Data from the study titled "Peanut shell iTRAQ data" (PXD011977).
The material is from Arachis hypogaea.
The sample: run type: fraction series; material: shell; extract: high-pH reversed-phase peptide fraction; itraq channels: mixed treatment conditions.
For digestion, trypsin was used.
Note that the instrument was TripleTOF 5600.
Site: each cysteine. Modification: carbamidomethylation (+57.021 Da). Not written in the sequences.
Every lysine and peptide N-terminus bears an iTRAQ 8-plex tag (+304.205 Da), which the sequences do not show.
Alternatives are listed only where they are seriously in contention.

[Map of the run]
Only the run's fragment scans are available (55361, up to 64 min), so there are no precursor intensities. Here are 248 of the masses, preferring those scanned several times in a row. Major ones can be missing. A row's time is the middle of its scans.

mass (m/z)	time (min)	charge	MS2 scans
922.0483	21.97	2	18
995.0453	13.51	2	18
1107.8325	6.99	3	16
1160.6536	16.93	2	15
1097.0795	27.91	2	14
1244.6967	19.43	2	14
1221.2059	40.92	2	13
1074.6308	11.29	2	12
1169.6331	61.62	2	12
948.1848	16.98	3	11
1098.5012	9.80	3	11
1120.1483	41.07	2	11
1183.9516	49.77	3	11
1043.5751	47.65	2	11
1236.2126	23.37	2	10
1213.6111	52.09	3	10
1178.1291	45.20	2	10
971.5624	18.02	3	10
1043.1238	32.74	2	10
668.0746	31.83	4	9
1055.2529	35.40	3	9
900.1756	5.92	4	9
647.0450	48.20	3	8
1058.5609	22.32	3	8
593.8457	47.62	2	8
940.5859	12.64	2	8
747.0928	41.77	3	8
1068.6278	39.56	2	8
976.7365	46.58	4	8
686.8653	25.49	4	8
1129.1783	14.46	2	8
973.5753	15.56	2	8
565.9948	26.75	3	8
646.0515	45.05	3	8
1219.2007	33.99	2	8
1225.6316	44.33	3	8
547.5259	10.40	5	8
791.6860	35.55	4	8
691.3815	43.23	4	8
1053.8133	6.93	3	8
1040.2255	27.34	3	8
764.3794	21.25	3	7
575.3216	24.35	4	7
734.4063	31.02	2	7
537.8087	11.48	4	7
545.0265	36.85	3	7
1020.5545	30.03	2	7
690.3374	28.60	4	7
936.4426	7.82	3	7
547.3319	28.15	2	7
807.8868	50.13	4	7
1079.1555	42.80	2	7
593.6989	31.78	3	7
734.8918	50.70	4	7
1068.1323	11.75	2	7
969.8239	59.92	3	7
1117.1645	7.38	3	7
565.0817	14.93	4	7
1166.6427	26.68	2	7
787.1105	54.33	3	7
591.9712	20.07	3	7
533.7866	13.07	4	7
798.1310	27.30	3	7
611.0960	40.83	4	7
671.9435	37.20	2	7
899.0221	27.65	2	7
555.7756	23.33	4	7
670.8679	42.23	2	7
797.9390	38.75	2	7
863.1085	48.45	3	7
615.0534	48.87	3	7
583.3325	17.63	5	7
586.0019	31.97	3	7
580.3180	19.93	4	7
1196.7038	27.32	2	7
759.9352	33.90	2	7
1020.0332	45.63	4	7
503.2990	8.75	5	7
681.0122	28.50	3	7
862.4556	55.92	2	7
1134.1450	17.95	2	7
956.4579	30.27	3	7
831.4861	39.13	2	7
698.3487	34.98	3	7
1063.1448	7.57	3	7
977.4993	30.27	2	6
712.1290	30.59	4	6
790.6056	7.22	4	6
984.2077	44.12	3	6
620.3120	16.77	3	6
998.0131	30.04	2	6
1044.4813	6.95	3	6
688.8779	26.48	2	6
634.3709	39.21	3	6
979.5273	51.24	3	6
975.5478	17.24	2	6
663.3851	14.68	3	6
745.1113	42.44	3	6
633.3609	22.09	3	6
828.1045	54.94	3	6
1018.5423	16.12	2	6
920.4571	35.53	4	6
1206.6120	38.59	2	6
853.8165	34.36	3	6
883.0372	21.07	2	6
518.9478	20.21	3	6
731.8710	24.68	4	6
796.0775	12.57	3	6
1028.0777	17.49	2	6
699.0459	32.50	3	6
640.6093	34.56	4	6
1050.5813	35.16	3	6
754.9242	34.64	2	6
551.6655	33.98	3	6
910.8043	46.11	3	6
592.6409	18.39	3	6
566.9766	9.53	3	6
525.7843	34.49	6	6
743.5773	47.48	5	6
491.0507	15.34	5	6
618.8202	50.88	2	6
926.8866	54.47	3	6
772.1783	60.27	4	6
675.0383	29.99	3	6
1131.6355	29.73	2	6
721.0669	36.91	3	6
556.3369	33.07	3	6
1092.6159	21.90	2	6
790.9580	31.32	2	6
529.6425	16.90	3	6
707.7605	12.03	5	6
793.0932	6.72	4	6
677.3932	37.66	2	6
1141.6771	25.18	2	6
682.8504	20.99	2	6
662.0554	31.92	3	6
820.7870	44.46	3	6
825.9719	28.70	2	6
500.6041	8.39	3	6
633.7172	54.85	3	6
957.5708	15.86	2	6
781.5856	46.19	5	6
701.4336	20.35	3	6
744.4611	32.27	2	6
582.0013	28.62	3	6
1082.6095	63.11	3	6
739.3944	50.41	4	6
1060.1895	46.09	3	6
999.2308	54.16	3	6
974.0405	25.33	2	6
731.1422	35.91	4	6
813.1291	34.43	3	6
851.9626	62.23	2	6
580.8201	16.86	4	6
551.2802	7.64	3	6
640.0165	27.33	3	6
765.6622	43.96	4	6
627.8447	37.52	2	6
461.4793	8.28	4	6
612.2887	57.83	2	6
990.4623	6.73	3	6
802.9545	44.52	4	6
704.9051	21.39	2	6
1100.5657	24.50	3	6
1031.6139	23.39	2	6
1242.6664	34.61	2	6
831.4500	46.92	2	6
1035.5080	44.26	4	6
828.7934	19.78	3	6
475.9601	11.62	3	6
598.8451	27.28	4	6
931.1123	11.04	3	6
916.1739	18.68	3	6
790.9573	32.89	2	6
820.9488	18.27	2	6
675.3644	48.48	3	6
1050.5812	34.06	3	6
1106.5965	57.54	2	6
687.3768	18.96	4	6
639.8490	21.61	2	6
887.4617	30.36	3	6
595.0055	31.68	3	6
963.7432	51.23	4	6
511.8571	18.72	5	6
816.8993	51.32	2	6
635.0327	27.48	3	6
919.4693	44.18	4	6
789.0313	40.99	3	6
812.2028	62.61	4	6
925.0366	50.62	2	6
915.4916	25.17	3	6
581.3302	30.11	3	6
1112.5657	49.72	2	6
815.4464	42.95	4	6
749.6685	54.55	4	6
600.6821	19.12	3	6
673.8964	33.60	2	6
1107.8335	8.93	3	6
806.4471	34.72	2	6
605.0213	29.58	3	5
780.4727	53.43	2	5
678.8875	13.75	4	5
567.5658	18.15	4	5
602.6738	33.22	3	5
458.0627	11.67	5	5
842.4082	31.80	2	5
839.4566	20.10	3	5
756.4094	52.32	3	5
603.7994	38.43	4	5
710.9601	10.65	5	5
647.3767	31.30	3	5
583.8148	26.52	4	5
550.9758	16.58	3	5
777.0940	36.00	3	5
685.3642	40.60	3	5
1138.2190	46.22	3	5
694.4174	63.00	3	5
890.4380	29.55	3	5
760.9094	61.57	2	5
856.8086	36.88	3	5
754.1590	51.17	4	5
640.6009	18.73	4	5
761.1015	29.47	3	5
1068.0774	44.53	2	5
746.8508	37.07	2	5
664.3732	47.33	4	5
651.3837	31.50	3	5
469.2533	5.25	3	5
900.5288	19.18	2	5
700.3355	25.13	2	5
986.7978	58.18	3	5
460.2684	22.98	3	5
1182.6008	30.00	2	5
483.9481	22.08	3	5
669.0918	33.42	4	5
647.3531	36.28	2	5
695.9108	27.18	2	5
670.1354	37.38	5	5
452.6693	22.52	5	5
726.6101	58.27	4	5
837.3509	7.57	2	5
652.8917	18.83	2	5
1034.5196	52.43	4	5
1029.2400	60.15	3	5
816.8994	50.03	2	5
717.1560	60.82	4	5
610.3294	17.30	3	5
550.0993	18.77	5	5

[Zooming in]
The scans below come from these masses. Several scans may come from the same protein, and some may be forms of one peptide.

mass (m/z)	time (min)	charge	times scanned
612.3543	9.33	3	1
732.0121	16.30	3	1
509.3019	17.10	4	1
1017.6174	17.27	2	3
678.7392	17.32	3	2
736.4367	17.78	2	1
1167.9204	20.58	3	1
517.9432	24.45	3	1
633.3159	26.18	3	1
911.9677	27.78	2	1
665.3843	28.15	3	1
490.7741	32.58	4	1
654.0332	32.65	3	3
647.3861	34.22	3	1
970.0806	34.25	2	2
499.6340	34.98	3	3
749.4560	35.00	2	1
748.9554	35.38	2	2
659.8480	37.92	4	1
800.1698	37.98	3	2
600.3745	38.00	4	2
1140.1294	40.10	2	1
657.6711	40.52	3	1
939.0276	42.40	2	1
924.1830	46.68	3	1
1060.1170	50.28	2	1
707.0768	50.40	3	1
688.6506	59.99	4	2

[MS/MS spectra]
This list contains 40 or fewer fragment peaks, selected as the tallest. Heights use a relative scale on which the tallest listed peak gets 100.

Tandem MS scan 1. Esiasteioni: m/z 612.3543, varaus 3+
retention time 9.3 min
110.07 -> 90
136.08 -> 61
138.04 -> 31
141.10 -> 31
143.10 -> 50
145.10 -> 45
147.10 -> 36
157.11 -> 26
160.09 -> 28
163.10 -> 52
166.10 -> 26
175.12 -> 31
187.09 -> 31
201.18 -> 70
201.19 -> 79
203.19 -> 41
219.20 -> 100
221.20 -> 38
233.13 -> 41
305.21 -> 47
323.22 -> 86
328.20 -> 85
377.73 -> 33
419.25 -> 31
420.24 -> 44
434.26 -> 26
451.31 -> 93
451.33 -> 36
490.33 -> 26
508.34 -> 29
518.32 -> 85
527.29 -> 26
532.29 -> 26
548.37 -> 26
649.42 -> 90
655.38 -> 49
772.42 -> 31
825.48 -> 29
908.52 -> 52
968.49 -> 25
Suggested sequence: GGVHVATPYPTK
Conf.: confident, 99%
Source protein: C2H2-type domain-containing protein (Ahy_A06g027933, A0A445CQ48)
Peak assignments: y1+ +K = 451.31, y3+ +PT = 649.42, b2+ +GG = 419.25, b3+ +V = 518.32, b4+ +H = 655.38, b4++ = 328.20, b5++ +V = 377.73, b6+ +A = 825.48, b7-H2O+ = 908.52, a3+ = 490.33, Imm-H = 110.07, Imm-Y = 136.08, cleaved tag = 305.21

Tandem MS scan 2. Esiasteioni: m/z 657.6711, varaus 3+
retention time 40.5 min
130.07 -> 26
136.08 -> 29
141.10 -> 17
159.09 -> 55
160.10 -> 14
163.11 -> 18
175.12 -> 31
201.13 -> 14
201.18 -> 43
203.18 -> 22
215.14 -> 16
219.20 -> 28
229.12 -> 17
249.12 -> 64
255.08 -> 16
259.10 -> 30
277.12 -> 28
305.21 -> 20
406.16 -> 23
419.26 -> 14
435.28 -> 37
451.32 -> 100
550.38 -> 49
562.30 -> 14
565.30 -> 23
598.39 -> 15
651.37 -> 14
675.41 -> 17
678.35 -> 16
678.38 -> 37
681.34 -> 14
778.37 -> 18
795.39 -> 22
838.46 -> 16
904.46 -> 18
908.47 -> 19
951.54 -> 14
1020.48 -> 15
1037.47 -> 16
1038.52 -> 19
Suggested sequence: QELYLWDSVAESAR
Conf.: probable, 90%
Source protein: Alpha-glucosidase (Ahy_A09g042023, A0A445BEJ1)
Peak assignments: y1+ +R = 175.12, y9+ = 1020.48, b4+ = 838.46, b5+ +L = 951.54, Imm-Y = 136.08, Imm-W = 159.09

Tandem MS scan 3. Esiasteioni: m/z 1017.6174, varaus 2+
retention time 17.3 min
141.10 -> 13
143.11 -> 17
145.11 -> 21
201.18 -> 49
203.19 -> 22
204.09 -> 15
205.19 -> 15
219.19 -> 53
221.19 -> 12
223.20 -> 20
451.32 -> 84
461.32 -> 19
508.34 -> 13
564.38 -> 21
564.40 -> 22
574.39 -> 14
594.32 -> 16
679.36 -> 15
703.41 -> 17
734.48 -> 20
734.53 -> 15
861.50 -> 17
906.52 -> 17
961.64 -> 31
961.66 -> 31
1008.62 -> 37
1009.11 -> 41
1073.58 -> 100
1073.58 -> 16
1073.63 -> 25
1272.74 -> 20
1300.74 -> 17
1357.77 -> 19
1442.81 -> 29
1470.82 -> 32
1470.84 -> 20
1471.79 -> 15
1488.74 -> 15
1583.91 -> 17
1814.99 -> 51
Suggested sequence: RLEASPDNIGILK
Conf.: confident, 99%
Source protein: Thioredoxin-like protein Clot (Ahy_A07g036163, A0A444Y1T0)
Peak assignments: y1+ +K = 451.32, y2+ +L = 564.40, y6+ = 961.64, b1+ +R = 461.32, b2+ +L = 574.39, b5+ +EAS = 861.50, b7+ +PD = 1073.58, b8++ +N = 594.32, b9+ +I = 1300.74, b10++ +G = 679.36, b11+ +I = 1470.82, b12+ +L = 1583.91, y11-H2O+ = 1442.81, precursor-H2O++ = 1008.62, precursor-NH3++ = 1009.11

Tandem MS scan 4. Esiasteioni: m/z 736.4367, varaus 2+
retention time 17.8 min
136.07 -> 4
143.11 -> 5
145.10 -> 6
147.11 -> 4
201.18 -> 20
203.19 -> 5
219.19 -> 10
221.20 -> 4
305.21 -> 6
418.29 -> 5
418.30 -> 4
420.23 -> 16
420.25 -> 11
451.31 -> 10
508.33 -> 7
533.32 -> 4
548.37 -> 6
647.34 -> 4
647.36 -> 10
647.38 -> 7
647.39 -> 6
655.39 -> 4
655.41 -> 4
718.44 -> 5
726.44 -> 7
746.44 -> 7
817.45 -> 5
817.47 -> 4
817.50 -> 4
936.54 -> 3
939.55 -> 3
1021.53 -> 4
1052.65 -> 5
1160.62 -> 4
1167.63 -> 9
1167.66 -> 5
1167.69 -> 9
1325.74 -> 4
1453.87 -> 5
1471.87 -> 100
Suggested sequence: DLNVAFGK
Conf.: probable, 95%
Source protein: MYND-type domain-containing protein (Ahy_B10g100544, A0A444WWX9)
Peak assignments: y1+ +K = 451.31, y2+ +G = 508.33, y3+ +F = 655.41, y4+ +A = 726.44, y6+ +NV = 939.55, y7+ +L = 1052.65, b1+ +D = 420.25, b2+ +L = 533.32, b3+ +N = 647.36, b4+ +V = 746.44, b5+ +A = 817.47, a4+ = 718.44, precursor+ = 1471.87, cleaved tag = 305.21

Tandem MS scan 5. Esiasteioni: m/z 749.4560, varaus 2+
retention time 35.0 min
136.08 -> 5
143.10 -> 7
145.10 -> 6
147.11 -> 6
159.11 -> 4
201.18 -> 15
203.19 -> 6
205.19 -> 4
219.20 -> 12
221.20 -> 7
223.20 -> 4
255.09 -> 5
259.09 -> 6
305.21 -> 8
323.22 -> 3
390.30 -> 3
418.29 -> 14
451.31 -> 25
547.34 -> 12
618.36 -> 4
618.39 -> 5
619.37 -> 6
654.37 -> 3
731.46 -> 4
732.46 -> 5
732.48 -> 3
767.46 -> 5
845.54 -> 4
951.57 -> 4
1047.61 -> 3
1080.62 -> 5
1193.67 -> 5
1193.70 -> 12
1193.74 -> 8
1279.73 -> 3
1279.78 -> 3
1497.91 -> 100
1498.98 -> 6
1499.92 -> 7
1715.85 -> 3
Suggested sequence: IEAWSRK
Conf.: possible, 60%
Peak assignments: y1+ +K = 451.31, y5+ = 951.57, y6+ +E = 1080.62, b1+ +I = 418.29, b2+ +E = 547.34, b3+ +A = 618.39, a1+ = 390.30, precursor+ = 1497.91

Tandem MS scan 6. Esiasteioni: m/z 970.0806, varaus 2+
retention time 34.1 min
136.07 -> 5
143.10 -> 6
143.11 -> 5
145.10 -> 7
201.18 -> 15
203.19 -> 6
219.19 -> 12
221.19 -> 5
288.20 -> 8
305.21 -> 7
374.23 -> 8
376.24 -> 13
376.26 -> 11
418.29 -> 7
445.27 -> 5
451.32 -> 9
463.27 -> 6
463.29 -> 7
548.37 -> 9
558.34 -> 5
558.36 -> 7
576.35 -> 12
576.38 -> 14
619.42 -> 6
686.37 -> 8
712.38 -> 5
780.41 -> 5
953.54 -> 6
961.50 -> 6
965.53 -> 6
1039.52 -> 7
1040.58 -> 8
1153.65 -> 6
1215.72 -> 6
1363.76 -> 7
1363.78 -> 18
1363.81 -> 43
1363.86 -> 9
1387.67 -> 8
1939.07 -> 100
Suggested sequence: ASLPIISLQPAVAGAAR
Conf.: probable, 90%
Source protein: Uncharacterized protein (Ahy_B03g067578, A0A445A764)
Peak assignments: y10+ = 953.54, y11+ +S = 1040.58, y12+ +I = 1153.65, y14+ +PI = 1363.81, b1+ +A = 376.26, b2+ +S = 463.29, b3+ +L = 576.38, b2-H2O+ = 445.27, b3-H2O+ = 558.36, a3+ = 548.37, cleaved tag = 305.21

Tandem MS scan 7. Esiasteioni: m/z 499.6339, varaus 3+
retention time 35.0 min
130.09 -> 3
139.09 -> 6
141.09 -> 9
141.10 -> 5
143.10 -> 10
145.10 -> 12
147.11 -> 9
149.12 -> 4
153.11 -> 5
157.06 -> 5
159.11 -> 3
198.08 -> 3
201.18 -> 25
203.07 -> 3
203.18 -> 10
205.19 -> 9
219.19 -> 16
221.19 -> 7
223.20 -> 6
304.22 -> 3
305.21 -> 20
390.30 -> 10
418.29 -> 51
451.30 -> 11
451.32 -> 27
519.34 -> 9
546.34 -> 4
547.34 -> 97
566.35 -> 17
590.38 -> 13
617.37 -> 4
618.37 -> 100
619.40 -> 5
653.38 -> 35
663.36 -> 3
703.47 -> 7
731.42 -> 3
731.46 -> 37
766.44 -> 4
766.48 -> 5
Suggested sequence: IEALLSDK
Conf.: confident, 99%
Source protein: Thioredoxin-like protein Clot (Ahy_A07g036163, A0A444Y1T0)
Peak assignments: y1+ +K = 451.32, y2+ +D = 566.35, y3+ +S = 653.38, b1+ +I = 418.29, b2+ +E = 547.34, b3+ +A = 618.37, b4+ +L = 731.46, a1+ = 390.30, a2+ = 519.34, a3+ = 590.38, a4+ = 703.47, cleaved tag = 305.21

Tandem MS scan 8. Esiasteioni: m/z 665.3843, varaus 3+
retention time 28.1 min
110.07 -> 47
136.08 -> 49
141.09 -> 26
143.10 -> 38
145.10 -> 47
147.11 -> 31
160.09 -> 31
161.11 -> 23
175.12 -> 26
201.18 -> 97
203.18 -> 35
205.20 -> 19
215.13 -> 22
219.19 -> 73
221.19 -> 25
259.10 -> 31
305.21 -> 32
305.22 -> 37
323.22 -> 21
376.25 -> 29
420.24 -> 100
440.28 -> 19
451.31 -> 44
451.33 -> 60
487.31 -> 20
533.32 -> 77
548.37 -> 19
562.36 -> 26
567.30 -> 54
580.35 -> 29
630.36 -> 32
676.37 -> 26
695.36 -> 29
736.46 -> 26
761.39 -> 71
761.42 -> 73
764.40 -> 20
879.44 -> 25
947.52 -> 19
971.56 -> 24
Suggested sequence: DIPMPLVTSGVEK
Conf.: confident, 99%
Source protein: Elongator complex protein 3 (Ahy_A03g014015, A0A445DWT6)
Peak assignments: y1+ +K = 451.33, y2+ +E = 580.35, y4+ +GV = 736.46, b1+ +D = 420.24, b2+ +I = 533.32, b3+ +P = 630.36, b4+ +M = 761.42, b6+ +PL = 971.56, y2-H2O+ = 562.36

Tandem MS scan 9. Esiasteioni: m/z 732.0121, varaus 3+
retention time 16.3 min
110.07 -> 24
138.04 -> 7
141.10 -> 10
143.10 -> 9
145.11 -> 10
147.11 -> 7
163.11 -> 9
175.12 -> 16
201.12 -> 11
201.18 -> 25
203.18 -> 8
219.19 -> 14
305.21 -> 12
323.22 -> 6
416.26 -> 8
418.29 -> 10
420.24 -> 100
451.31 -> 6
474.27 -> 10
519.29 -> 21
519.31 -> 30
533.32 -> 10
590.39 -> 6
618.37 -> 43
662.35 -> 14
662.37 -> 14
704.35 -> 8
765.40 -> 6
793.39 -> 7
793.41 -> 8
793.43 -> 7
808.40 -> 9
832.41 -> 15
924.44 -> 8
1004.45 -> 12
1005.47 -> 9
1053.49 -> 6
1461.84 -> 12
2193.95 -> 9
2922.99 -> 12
Suggested sequence: DLEMMEHGDQTEIGER
Conf.: confident, 99%
Source protein: ABC-type xenobiotic transporter (Ahy_A04g020807, A0A445DIM0)
Peak assignments: y1+ +R = 175.12, y4+ +IGE = 474.27, y6+ +TE = 704.35, y7+ +Q = 832.41, y9+ +GD = 1004.45, b1+ +D = 420.24, b2+ +L = 533.32, b3+ +E = 662.37, b4+ +M = 793.41, b5+ +M = 924.44, b6+ +E = 1053.49, a4+ = 765.40, Imm-H = 110.07, cleaved tag = 305.21

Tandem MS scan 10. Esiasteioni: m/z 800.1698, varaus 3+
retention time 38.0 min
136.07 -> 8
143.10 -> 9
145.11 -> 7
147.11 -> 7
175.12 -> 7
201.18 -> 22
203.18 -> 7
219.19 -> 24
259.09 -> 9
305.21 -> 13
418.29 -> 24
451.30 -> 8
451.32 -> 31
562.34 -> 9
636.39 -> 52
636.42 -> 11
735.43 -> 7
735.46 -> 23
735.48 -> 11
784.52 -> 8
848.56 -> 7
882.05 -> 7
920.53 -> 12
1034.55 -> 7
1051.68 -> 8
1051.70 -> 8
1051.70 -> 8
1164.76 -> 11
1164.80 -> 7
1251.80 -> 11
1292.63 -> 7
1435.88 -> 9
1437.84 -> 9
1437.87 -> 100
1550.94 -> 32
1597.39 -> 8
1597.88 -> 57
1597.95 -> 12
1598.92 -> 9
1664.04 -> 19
Suggested sequence: LRPIPIGISADLLVGQK
Conf.: confident, 99%
Source protein: PDZ domain-containing protein (Ahy_A05g022569, A0A445D108)
Peak assignments: y1+ +K = 451.32, y3+ +GQ = 636.39, y4+ +V = 735.46, y5+ +L = 848.56, b1+ +L = 418.29, b4+ +RPI = 784.52, b7+ +PIG = 1051.70, b8+ +I = 1164.76, b9+ +S = 1251.80, b11+ +AD = 1437.87, b12+ +L = 1550.94, b13+ +L = 1664.04, b14++ +V = 882.05, y2-NH3+ = 562.34, y13-NH3+ = 1597.95, cleaved tag = 305.21

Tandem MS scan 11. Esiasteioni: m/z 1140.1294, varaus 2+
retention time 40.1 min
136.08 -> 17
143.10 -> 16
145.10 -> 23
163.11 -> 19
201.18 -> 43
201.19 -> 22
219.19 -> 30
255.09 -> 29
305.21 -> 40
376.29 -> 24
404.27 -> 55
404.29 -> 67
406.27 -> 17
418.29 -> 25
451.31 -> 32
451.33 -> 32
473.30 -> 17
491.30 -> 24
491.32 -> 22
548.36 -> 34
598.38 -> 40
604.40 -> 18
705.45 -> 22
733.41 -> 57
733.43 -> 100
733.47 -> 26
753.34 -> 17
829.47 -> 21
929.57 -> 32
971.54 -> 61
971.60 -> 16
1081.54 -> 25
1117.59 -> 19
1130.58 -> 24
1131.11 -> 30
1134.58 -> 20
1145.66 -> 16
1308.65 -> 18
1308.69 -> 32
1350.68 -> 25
Suggested sequence: VSLEPVSEYPFEFK
Conf.: confident, 99%
Source protein: Coilin tudor domain-containing protein (Ahy_A10g050395, A0A445B991)
Peak assignments: y1+ +K = 451.31, y2+ +F = 598.38, y5+ +PFE = 971.54, y8+ +SEY = 1350.68, b1+ +V = 404.29, b2+ +S = 491.32, b3+ +L = 604.40, b4+ +E = 733.43, b6+ +PV = 929.57, b9+ +SEY = 1308.69, y6-NH3+ = 1117.59, b2-H2O+ = 473.30, precursor-H2O++ = 1131.11, Imm-Y = 136.08, cleaved tag = 305.21

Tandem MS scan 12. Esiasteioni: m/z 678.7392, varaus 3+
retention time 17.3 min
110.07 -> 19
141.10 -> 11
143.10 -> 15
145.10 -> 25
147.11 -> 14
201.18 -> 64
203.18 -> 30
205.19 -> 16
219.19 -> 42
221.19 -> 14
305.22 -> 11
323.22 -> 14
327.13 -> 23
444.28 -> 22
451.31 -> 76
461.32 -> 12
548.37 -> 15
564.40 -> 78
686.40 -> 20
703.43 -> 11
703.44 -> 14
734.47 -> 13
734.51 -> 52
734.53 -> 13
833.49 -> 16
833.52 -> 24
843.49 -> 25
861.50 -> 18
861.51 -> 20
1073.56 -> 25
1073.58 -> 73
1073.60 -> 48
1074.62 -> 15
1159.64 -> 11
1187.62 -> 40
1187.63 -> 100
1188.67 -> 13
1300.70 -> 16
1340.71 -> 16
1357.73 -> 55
The same neutral mass as scan 3, at another charge and at about the same time. Recurring here: scan 3's b1+, b5+, b7+, y1+ and y2+.
Suggested sequence: RLEASPDNIGILK
Conf.: confident, 99%
Source protein: Thioredoxin-like protein Clot (Ahy_A07g036163, A0A444Y1T0)
Peak assignments: y1+ +K = 451.31, y2+ +L = 564.40, y4+ +GI = 734.51, b1+ +R = 461.32, b3+ +LE = 703.44, b5+ +AS = 861.51, b7+ +PD = 1073.60, b8+ +N = 1187.63, b9+ +I = 1300.70, b10+ +G = 1357.73, b3-NH3+ = 686.40, b5-H2O+ = 843.49, b10-NH3+ = 1340.71, a8+ = 1159.64, PDN internal = 327.13

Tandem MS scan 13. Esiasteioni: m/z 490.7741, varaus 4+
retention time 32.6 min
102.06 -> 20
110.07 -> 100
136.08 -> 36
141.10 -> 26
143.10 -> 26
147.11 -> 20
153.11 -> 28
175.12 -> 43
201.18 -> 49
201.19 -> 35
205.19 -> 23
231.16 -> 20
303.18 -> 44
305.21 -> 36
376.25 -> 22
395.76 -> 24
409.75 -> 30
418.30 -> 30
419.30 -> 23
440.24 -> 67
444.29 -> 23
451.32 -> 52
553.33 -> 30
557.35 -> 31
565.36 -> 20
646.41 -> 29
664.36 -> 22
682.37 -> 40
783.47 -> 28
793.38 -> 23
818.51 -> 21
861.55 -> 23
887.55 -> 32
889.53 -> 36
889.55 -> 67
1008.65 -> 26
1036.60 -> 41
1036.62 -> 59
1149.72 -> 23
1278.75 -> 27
Suggested sequence: RLPFAFLEEIHQR
Conf.: confident, 99%
Source protein: Vesicle-associated membrane protein (Ahy_A07g031484, A0A445C3Z9)
Peak assignments: y1+ +R = 175.12, y2+ +Q = 303.18, y3+ +H = 440.24, y4+ +I = 553.33, y5+ +E = 682.37, b1++ +R = 231.16, b4+ +LPF = 818.51, b5+ +A = 889.55, b6+ +F = 1036.62, b7+ +L = 1149.72, b8+ +E = 1278.75, y5-H2O+ = 664.36, a5+ = 861.55, Imm-H = 110.07, cleaved tag = 305.21

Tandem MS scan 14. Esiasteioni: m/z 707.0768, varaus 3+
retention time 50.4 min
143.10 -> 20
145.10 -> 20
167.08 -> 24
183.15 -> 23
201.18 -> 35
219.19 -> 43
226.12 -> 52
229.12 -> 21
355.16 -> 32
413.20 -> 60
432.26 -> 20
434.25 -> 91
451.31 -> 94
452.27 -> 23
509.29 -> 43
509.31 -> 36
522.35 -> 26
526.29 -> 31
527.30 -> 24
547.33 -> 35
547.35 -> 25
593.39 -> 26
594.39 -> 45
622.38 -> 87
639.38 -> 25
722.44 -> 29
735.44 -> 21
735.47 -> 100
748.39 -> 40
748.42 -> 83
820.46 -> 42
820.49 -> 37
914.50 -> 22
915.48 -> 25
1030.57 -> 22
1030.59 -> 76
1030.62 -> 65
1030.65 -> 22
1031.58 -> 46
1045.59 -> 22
Suggested sequence: FGIIPQEPILFQGTVR
Conf.: probable, 90%
Source protein: ABC-type xenobiotic transporter (Ahy_A04g020807, A0A445DIM0)
Peak assignments: y4+ = 432.26, y7+ +LFQ = 820.46, y9+ +PI = 1030.59, b1+ +F = 452.27, b2+ +G = 509.29, b3+ +I = 622.38, b4+ +I = 735.47, a3+ = 594.39, PQE internal = 355.16

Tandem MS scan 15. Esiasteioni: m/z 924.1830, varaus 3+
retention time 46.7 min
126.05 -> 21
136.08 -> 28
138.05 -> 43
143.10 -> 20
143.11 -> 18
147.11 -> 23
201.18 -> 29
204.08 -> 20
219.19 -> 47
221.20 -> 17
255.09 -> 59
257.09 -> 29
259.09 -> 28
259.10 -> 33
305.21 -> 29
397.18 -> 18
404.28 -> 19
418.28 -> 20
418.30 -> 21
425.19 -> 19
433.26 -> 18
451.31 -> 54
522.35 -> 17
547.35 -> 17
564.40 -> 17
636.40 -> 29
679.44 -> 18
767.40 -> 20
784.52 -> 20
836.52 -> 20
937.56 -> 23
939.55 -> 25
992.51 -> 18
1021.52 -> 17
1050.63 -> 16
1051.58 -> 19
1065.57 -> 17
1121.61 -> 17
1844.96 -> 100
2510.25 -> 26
Suggested sequence: QLYLIDAIDENGAITSIGQK
Conf.: probable, 90%
Source protein: RNA helicase (Ahy_B03g061830, A0A444ZS48)
Peak assignments: y1+ +K = 451.31, y3+ +GQ = 636.40, y5+ +SI = 836.52, y6+ +T = 937.56, b6+ = 1050.63, Imm-Y = 136.08, cleaved tag = 305.21

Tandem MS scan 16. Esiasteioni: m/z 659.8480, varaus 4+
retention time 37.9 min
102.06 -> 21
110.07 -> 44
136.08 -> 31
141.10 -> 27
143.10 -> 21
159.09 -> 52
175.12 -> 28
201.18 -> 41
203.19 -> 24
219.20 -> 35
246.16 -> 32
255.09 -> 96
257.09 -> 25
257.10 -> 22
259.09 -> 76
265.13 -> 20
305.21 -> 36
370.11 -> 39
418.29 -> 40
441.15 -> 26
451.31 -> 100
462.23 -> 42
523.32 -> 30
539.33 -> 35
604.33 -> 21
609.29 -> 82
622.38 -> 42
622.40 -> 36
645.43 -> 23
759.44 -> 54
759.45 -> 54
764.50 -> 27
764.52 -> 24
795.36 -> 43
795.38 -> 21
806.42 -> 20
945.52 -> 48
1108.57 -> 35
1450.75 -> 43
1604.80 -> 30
Suggested sequence: LDDSALIPEDQFLAQHPGPLR
Conf.: probable, 90%
Source protein: Splicing factor 3A subunit 1 (Ahy_A09g042150, A0A445BEY0)
Peak assignments: y1+ +R = 175.12, y5+ = 539.33, y14+ = 1604.80, b1+ +L = 418.29, b5+ = 806.42, Imm-E = 102.06, Imm-H = 110.07, cleaved tag = 305.21
Probable co-eluting peptide: AFVHWYVGEGMEEGEFSEAR [z=4] - y2+ = 246.16, y4+ = 462.23, y5+ = 609.29, b4+ = 759.44, y7+ = 795.36, b5+ = 945.52

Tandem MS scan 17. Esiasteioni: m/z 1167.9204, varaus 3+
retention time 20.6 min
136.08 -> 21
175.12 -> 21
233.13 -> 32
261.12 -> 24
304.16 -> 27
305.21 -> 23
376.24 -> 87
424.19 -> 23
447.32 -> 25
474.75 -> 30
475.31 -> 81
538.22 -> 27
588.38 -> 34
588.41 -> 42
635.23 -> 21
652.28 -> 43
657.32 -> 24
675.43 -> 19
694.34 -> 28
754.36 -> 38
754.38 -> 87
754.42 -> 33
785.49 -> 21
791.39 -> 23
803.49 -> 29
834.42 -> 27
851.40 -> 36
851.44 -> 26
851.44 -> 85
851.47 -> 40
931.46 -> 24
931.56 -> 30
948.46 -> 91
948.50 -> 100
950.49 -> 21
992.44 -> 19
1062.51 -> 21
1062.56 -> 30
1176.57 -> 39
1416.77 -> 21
Suggested sequence: AVISQQQNQDLGQGMPYYNNPPPPQQER
Conf.: confident, 99%
Source protein: Zinc finger CCCH domain-containing protein (Ahy_B02g059375, A0A445AGQ0)
Peak assignments: y1+ +R = 175.12, y2+ +E = 304.16, y5+ +PQQ = 657.32, y6+ +P = 754.38, y7+ +P = 851.44, y8+ +P = 948.50, y8++ = 474.75, y9+ +N = 1062.51, y10+ +N = 1176.57, b1+ +A = 376.24, b2+ +V = 475.31, b3+ +I = 588.41, b4+ +S = 675.43, b5+ +Q = 803.49, b6+ +Q = 931.56, y7-NH3+ = 834.42, y8-NH3+ = 931.46, y13-H2O++ = 791.39, b5-H2O+ = 785.49, a2+ = 447.32, PY internal = 261.12, PYY internal = 424.19, PYYN internal = 538.22, PYYNN internal = 652.28, Imm-Y = 136.08, cleaved tag = 305.21

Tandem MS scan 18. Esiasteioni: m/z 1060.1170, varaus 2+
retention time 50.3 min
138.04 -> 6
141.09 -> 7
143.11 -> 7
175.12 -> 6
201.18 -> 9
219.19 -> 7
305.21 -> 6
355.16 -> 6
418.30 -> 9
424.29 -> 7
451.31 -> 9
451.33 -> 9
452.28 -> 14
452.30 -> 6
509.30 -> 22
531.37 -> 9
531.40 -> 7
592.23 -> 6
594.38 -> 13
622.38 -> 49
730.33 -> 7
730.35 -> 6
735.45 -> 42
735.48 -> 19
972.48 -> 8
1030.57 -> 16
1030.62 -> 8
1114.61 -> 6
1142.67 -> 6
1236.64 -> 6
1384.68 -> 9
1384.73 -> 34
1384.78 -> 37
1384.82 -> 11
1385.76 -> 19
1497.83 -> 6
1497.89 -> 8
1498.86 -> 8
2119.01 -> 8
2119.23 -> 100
The same neutral mass as scan 14, at another charge and at about the same time. Recurring here: scan 14's b1+, b2+, b3+ and b4+.
Suggested sequence: FGIIPQEPILFQGTVR
Conf.: probable, 90%
Source protein: ABC-type xenobiotic transporter (Ahy_A04g020807, A0A445DIM0)
Peak assignments: y1+ +R = 175.12, y9+ = 1030.62, y12+ +PQE = 1384.78, y13+ +I = 1497.83, b1+ +F = 452.28, b2+ +G = 509.30, b3+ +I = 622.38, b4+ +I = 735.48, a1+ = 424.29, a3+ = 594.38

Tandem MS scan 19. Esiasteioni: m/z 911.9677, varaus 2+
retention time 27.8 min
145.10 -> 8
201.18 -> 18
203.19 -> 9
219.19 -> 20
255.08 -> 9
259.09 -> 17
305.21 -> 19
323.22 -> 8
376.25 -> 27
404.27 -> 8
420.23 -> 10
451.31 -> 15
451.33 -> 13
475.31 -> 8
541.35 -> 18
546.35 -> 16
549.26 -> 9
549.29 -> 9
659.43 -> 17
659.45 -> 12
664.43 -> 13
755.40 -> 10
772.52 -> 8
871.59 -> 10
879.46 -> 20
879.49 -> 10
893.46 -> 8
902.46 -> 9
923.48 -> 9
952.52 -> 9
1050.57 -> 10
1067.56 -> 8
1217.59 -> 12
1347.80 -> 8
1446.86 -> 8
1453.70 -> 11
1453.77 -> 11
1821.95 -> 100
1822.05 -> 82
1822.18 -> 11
Suggested sequence: AYTDYALDM(ox)GLIR isolated at M+1
Conf.: possible, 40%
Source protein: Carboxypeptidase (Ahy_B09g098868, A0A444XSB2), if the peptide is right
Peak assignments: y9+ = 1067.56, b1+ +A = 376.25, b4+ +YTD = 755.40, b8+ = 1217.59, y5-CH4SO+ = 541.35, precursor-H2O++ = 902.46, cleaved tag = 305.21

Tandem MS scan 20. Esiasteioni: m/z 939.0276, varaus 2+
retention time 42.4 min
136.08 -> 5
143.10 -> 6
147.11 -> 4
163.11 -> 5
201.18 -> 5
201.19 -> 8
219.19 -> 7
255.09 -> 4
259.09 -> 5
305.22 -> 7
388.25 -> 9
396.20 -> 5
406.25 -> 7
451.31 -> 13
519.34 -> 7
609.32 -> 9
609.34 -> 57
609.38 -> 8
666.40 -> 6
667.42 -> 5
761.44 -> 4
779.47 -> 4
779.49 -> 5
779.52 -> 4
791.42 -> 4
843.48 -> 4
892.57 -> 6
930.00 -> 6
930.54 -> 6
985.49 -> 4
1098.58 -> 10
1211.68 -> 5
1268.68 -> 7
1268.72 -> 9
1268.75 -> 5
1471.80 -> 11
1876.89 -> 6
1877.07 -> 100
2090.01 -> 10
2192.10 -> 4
Suggested sequence: TLFIINFDPVHTR
Conf.: confident, 99%
Source protein: RRM domain-containing protein (Ahy_A02g005185, A0A445E5Y0)
Peak assignments: y5+ = 609.34, y8+ +NFD = 985.49, y9+ +I = 1098.58, y10+ +I = 1211.68, y12+ +LF = 1471.80, b2+ +TL = 519.34, b4+ +FI = 779.49, b5+ +I = 892.57, b8+ +NFD = 1268.72, y3-NH3+ = 396.20, b12-NH3++ = 843.48, precursor+ = 1877.07

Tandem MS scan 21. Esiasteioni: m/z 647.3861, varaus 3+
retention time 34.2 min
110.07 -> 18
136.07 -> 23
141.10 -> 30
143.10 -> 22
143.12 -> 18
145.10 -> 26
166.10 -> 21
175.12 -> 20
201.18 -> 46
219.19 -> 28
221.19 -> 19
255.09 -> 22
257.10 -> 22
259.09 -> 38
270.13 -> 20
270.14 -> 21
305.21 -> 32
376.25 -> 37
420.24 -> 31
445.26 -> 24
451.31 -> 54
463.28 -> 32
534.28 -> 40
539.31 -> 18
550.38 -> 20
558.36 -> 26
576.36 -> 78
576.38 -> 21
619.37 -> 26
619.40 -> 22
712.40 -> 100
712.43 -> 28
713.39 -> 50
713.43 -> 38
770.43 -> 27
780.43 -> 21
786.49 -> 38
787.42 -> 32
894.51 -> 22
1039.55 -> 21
Suggested sequence: ASLPIISLQPAVAGAAR isolated at M+1
Conf.: possible, 50%
Lower-ranked matches: ASLPIISLQ(deam)PAVAGAAR (unlikely, 15%)
Either deamidation, or the instrument picked a heavier isotope.
Source protein: Uncharacterized protein (Ahy_B03g067578, A0A445A764), if the peptide is right
Peak assignments, taking the likeliest candidate: y8+ = 712.40, b1+ +A = 376.25, b2+ +S = 463.28, b3+ +L = 576.36, b5+ +PI = 786.49, b2-H2O+ = 445.26, cleaved tag = 305.21

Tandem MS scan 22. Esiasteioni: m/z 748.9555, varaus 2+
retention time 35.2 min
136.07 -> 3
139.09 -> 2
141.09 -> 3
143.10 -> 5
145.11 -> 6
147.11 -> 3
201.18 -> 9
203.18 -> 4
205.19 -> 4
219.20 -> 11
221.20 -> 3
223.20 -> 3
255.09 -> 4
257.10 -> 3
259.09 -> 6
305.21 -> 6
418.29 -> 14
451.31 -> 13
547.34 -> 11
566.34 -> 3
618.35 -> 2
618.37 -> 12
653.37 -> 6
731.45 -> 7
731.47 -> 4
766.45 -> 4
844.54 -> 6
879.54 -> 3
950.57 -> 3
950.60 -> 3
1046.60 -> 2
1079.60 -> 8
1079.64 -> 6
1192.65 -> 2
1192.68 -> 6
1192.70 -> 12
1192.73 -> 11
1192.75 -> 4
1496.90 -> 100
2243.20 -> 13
Same neutral mass as scan 7, in a different charge state and at about the same time. Recurring here: scan 7's b1+, b2+, b3+, b4+, y1+, y2+ and y3+.
Suggested sequence: IEALLSDK
Conf.: confident, 99%
Source protein: Thioredoxin-like protein Clot (Ahy_A07g036163, A0A444Y1T0)
Peak assignments: y1+ +K = 451.31, y2+ +D = 566.34, y3+ +S = 653.37, y4+ +L = 766.45, y5+ +L = 879.54, y6+ +A = 950.57, y7+ +E = 1079.64, b1+ +I = 418.29, b2+ +E = 547.34, b3+ +A = 618.37, b4+ +L = 731.47, b5+ +L = 844.54, b7+ +SD = 1046.60, precursor+ = 1496.90, cleaved tag = 305.21

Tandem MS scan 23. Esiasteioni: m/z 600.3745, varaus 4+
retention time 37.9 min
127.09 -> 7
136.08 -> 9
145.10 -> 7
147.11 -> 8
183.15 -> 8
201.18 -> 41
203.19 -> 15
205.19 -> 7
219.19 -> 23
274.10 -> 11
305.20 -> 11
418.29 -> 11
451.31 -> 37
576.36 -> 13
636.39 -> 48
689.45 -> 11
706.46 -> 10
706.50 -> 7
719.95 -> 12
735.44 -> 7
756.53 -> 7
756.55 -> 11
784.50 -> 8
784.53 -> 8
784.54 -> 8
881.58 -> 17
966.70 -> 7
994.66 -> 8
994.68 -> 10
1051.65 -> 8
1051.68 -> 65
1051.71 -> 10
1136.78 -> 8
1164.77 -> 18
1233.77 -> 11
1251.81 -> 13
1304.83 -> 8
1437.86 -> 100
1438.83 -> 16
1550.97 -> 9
The same neutral mass as scan 10, at another charge and at about the same time. Recurring here: scan 10's b4+, b7+, b8+, b9+, b11+, b12+, y1+ and y3+.
Suggested sequence: LRPIPIGISADLLVGQK
Conf.: confident, 99%
Source protein: PDZ domain-containing protein (Ahy_A05g022569, A0A445D108)
Peak assignments: y1+ +K = 451.31, y3+ +GQ = 636.39, b1+ +L = 418.29, b4+ +RPI = 784.53, b5+ +P = 881.58, b6+ +I = 994.68, b7+ +G = 1051.71, b8+ +I = 1164.77, b9+ +S = 1251.81, b11+ +AD = 1437.86, b12+ +L = 1550.97, b9-H2O+ = 1233.77, b10-H2O+ = 1304.83, a4+ = 756.53, a8+ = 1136.78

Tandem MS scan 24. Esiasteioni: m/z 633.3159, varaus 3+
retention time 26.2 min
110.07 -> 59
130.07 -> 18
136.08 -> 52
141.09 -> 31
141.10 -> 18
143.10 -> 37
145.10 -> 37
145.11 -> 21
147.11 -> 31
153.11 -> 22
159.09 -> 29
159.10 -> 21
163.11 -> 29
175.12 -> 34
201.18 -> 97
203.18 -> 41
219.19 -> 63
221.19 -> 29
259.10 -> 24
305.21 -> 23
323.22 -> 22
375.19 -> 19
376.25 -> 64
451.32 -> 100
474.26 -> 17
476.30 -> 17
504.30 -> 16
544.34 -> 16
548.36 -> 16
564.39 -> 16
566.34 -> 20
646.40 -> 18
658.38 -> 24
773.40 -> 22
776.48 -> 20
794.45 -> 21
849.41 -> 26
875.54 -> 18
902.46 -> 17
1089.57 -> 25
Suggested sequence: AQESEFEDALVEAR
Conf.: confident, 99%
Source protein: Protein kinase domain-containing protein (Ahy_A07g035820, A0A445CEJ0)
Peak assignments: y1+ +R = 175.12, y3+ +EA = 375.19, y4+ +V = 474.26, y6+ +AL = 658.38, y7+ +D = 773.40, y8+ +E = 902.46, b1+ +A = 376.25, b2+ +Q = 504.30, b5+ +ESE = 849.41, a2+ = 476.30, cleaved tag = 305.21

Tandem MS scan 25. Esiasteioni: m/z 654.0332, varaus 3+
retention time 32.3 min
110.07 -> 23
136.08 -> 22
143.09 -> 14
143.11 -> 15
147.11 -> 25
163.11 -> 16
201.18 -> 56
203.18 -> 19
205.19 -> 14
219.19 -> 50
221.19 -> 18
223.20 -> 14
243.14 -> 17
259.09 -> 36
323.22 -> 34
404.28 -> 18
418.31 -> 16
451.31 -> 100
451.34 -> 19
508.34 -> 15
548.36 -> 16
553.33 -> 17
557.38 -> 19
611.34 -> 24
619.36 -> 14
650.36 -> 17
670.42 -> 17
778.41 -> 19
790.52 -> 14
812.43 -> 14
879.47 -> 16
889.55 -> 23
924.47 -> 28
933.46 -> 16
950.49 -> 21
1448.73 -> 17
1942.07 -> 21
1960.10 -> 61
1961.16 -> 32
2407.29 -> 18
Suggested sequence: RLPFAFLEEIHQR
Conf.: probable, 90%
Source protein: Vesicle-associated membrane protein (Ahy_A07g031484, A0A445C3Z9)
Peak assignments: y4+ = 553.33, y7+ +LEE = 924.47, b5+ = 889.55, b2-NH3+ = 557.38, precursor+ = 1960.10, Imm-H = 110.07

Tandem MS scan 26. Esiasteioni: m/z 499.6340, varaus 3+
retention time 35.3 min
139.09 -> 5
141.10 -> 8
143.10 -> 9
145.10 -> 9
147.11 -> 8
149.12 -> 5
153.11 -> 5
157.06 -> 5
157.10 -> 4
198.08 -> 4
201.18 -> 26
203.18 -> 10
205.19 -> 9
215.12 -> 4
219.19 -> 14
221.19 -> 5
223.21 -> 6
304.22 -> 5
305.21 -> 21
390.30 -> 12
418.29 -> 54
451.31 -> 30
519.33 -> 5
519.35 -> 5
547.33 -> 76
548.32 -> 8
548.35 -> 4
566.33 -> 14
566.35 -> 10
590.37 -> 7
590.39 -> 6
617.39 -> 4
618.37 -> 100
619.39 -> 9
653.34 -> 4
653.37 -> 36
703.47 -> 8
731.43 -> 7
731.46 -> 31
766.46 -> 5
Same precursor as scan 7 and at about the same time. Recurring here: that scan's b1+, b2+, b3+, b4+, y1+ and y3+.
Suggested sequence: IEALLSDK
Conf.: confident, 99%
Source protein: Thioredoxin-like protein Clot (Ahy_A07g036163, A0A444Y1T0)
Peak assignments: y1+ +K = 451.31, y3+ +SD = 653.37, y4+ +L = 766.46, b1+ +I = 418.29, b2+ +E = 547.33, b3+ +A = 618.37, b4+ +L = 731.46, a1+ = 390.30, a3+ = 590.37, cleaved tag = 305.21

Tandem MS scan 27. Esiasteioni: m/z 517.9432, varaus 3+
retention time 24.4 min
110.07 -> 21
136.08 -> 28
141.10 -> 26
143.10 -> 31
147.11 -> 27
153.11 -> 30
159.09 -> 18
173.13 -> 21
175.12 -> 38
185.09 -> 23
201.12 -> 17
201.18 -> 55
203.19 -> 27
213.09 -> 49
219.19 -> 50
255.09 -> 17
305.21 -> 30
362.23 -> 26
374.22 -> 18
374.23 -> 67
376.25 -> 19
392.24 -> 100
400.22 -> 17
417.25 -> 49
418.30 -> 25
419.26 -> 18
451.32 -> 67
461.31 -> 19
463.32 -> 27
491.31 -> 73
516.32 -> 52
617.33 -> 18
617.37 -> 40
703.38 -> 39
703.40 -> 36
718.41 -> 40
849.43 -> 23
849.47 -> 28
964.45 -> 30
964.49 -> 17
Suggested sequence: SVPDMTTVLER
Conf.: confident, 99%
Source protein: Splicing factor 3A subunit 1 (Ahy_A09g042150, A0A445BEY0)
Peak assignments: y1+ +R = 175.12, y3+ +LE = 417.25, y4+ +V = 516.32, y5+ +T = 617.37, y6+ +T = 718.41, y7+ +M = 849.47, y8+ +D = 964.49, b1+ +S = 392.24, b2+ +V = 491.31, b4+ +PD = 703.40, y3-NH3+ = 400.22, a2+ = 463.32, cleaved tag = 305.21

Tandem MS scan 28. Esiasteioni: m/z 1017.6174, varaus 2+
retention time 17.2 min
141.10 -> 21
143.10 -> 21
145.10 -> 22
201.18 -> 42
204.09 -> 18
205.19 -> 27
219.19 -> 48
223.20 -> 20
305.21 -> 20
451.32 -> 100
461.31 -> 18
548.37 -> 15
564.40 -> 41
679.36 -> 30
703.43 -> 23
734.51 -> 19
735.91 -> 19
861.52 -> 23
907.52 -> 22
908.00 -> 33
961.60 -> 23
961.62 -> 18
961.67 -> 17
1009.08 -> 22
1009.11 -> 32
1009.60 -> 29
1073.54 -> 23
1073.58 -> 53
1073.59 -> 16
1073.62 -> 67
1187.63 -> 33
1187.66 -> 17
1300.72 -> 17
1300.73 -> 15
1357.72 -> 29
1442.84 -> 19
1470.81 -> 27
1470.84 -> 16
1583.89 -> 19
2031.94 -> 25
Same precursor as scan 3 and at about the same time. The peaks in common include scan 3's b7+, b9+, b10++, b11+, b12+, y1+, y2+ and y6+.
Suggested sequence: RLEASPDNIGILK
Conf.: confident, 99%
Source protein: Thioredoxin-like protein Clot (Ahy_A07g036163, A0A444Y1T0)
Peak assignments: y1+ +K = 451.32, y2+ +L = 564.40, y4+ +GI = 734.51, y6+ +NI = 961.62, b1+ +R = 461.31, b3+ +LE = 703.43, b5+ +AS = 861.52, b7+ +PD = 1073.59, b8+ +N = 1187.63, b9+ +I = 1300.72, b10+ +G = 1357.72, b10++ = 679.36, b11+ +I = 1470.81, b11++ = 735.91, b12+ +L = 1583.89, y11-H2O+ = 1442.84, precursor-NH3++ = 1009.11, cleaved tag = 305.21

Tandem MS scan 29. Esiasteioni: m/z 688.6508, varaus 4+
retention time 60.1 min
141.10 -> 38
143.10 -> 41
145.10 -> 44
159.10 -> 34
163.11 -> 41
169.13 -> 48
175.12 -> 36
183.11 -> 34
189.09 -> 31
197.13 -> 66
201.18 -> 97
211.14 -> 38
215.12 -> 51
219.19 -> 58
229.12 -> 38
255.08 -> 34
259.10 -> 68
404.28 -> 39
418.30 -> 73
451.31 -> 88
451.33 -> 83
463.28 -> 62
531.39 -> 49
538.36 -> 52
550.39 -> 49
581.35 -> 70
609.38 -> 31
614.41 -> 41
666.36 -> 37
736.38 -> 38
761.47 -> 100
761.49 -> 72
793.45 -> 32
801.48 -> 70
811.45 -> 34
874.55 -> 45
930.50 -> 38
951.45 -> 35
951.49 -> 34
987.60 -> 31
Suggested sequence: LITELLTSSPVIAQAVDSASK
Conf.: probable, 90%
Source protein: ZZ-type domain-containing protein (Ahy_A01g002202, A0A445EQK7)
Peak assignments: y1+ +K = 451.31, y3+ +AS = 609.38, y5+ +DS = 811.45, b1+ +L = 418.30, b4+ +ITE = 761.47, b5+ +L = 874.55, y5-H2O+ = 793.45, b3-H2O+ = 614.41

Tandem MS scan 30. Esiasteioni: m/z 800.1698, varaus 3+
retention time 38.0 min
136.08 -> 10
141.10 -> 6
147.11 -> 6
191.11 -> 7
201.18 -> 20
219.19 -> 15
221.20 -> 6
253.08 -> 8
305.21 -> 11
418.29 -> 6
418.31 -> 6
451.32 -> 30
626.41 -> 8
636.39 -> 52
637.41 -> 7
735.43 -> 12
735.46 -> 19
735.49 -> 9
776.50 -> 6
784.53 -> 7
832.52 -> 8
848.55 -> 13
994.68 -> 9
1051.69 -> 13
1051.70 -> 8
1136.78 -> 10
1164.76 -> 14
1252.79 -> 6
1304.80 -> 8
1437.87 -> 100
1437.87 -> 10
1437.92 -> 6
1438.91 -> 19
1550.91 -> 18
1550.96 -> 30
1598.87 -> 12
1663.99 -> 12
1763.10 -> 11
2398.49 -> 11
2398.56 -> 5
Same precursor as scan 10 and at about the same time. Recurring here: that scan's b7+, b8+, b11+, b12+, y1+, y3+, y4+ and y5+.
Suggested sequence: LRPIPIGISADLLVGQK
Conf.: confident, 99%
Source protein: PDZ domain-containing protein (Ahy_A05g022569, A0A445D108)
Peak assignments: y1+ +K = 451.32, y3+ +GQ = 636.39, y4+ +V = 735.46, y5+ +L = 848.55, b1+ +L = 418.29, b4+ +RPI = 784.53, b6+ +PI = 994.68, b7+ +G = 1051.70, b8+ +I = 1164.76, b9++ +S = 626.41, b11+ +AD = 1437.87, b12+ +L = 1550.96, b13++ +L = 832.52, b14+ +V = 1763.10, a8+ = 1136.78, precursor+ = 2398.49, cleaved tag = 305.21

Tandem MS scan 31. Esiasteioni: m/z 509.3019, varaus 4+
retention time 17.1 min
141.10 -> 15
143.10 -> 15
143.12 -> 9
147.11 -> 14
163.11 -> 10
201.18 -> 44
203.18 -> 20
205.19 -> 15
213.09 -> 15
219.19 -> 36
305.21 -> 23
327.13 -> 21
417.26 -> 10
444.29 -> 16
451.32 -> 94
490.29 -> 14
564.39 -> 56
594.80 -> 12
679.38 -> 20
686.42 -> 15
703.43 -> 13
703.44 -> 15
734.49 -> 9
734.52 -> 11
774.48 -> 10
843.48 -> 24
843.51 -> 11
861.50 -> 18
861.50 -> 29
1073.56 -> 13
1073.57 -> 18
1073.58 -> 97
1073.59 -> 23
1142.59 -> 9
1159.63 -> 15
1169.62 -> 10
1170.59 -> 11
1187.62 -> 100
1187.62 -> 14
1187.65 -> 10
Same neutral mass as scan 12, at another charge and at about the same time. The peaks in common include scan 12's b3+, b5+, b7+, b8+, y1+, y2+ and y4+.
Suggested sequence: RLEASPDNIGILK
Conf.: confident, 99%
Source protein: Thioredoxin-like protein Clot (Ahy_A07g036163, A0A444Y1T0)
Peak assignments: y1+ +K = 451.32, y2+ +L = 564.39, y4+ +GI = 734.52, b3+ +RLE = 703.44, b4+ +A = 774.48, b5+ +S = 861.50, b7+ +PD = 1073.59, b8+ +N = 1187.62, b10++ +IG = 679.38, b3-NH3+ = 686.42, b5-H2O+ = 843.51, b8-H2O+ = 1169.62, b8-NH3+ = 1170.59, a8+ = 1159.63, PDN internal = 327.13, cleaved tag = 305.21

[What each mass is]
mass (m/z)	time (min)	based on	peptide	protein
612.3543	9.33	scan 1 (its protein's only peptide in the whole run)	GGVHVATPYPTK	C2H2-type domain-containing protein (A0A445CQ48) (rests on one peptide)
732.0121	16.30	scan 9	DLEMMEHGDQTEIGER	ABC-type xenobiotic transporter (A0A445DIM0)
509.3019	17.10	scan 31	RLEASPDNIGILK	Thioredoxin-like protein Clot (A0A444Y1T0)
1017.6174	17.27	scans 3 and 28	RLEASPDNIGILK	Thioredoxin-like protein Clot (A0A444Y1T0)
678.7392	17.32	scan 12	RLEASPDNIGILK	Thioredoxin-like protein Clot (A0A444Y1T0)
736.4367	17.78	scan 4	DLNVAFGK	MYND-type domain-containing protein (A0A444WWX9)
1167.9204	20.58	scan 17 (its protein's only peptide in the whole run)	AVISQQQNQDLGQGMPYYNNPPPPQQER	Zinc finger CCCH domain-containing protein (A0A445AGQ0) (rests on one peptide)
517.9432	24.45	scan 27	SVPDMTTVLER	Splicing factor 3A subunit 1 (A0A445BEY0)
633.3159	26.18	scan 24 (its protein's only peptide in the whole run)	AQESEFEDALVEAR	Protein kinase domain-containing protein (A0A445CEJ0) (rests on one peptide)
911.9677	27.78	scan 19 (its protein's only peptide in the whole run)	AYTDYALDM(ox)GLIR isolated at M+1 (only a guess)	Carboxypeptidase (A0A444XSB2), if the peptide is right (rests on one peptide)
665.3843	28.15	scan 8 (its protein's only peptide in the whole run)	DIPMPLVTSGVEK	Elongator complex protein 3 (A0A445DWT6) (rests on one peptide)
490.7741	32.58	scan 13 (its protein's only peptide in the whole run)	RLPFAFLEEIHQR	Vesicle-associated membrane protein (A0A445C3Z9) (rests on one peptide)
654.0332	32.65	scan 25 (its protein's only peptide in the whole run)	RLPFAFLEEIHQR	Vesicle-associated membrane protein (A0A445C3Z9) (rests on one peptide)
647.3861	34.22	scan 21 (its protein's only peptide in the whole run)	ASLPIISLQPAVAGAAR isolated at M+1 (uncertain)	Uncharacterized protein (A0A445A764), if the peptide is right (rests on one peptide)
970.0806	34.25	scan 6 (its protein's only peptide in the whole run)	ASLPIISLQPAVAGAAR	Uncharacterized protein (A0A445A764) (rests on one peptide)
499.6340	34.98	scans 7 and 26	IEALLSDK	Thioredoxin-like protein Clot (A0A444Y1T0)
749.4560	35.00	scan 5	IEAWSRK (uncertain)	-
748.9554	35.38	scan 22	IEALLSDK	Thioredoxin-like protein Clot (A0A444Y1T0)
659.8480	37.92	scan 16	LDDSALIPEDQFLAQHPGPLR	Splicing factor 3A subunit 1 (A0A445BEY0)
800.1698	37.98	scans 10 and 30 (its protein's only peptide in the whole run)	LRPIPIGISADLLVGQK	PDZ domain-containing protein (A0A445D108) (rests on one peptide)
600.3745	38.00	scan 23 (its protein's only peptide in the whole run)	LRPIPIGISADLLVGQK	PDZ domain-containing protein (A0A445D108) (rests on one peptide)
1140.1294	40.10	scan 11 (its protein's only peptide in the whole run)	VSLEPVSEYPFEFK	Coilin tudor domain-containing protein (A0A445B991) (rests on one peptide)
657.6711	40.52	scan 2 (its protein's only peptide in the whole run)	QELYLWDSVAESAR	Alpha-glucosidase (A0A445BEJ1) (rests on one peptide)
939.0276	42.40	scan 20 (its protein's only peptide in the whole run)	TLFIINFDPVHTR	RRM domain-containing protein (A0A445E5Y0) (rests on one peptide)
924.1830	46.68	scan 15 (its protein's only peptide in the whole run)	QLYLIDAIDENGAITSIGQK	RNA helicase (A0A444ZS48) (rests on one peptide)
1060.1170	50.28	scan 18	FGIIPQEPILFQGTVR	ABC-type xenobiotic transporter (A0A445DIM0)
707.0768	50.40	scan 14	FGIIPQEPILFQGTVR	ABC-type xenobiotic transporter (A0A445DIM0)
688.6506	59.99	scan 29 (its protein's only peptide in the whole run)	LITELLTSSPVIAQAVDSASK	ZZ-type domain-containing protein (A0A445EQK7) (rests on one peptide)

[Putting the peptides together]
- Scans 3, 7, 12, 22, 26, 28 and 31: 2 peptides of Thioredoxin-like protein Clot (Ahy_A07g036163, A0A444Y1T0). These scans cover residues 60-72 and 125-132 of its 132 residues.
- Scans 9, 14 and 18: 2 peptides of ABC-type xenobiotic transporter (Ahy_A04g020807, A0A445DIM0). These scans cover residues 747-762 and 1334-1349 of its 1499 residues.
- Scans 16 and 27: 2 peptides of Splicing factor 3A subunit 1 (Ahy_A09g042150, A0A445BEY0). These scans cover residues 671-681 and 1122-1142 of its 1227 residues.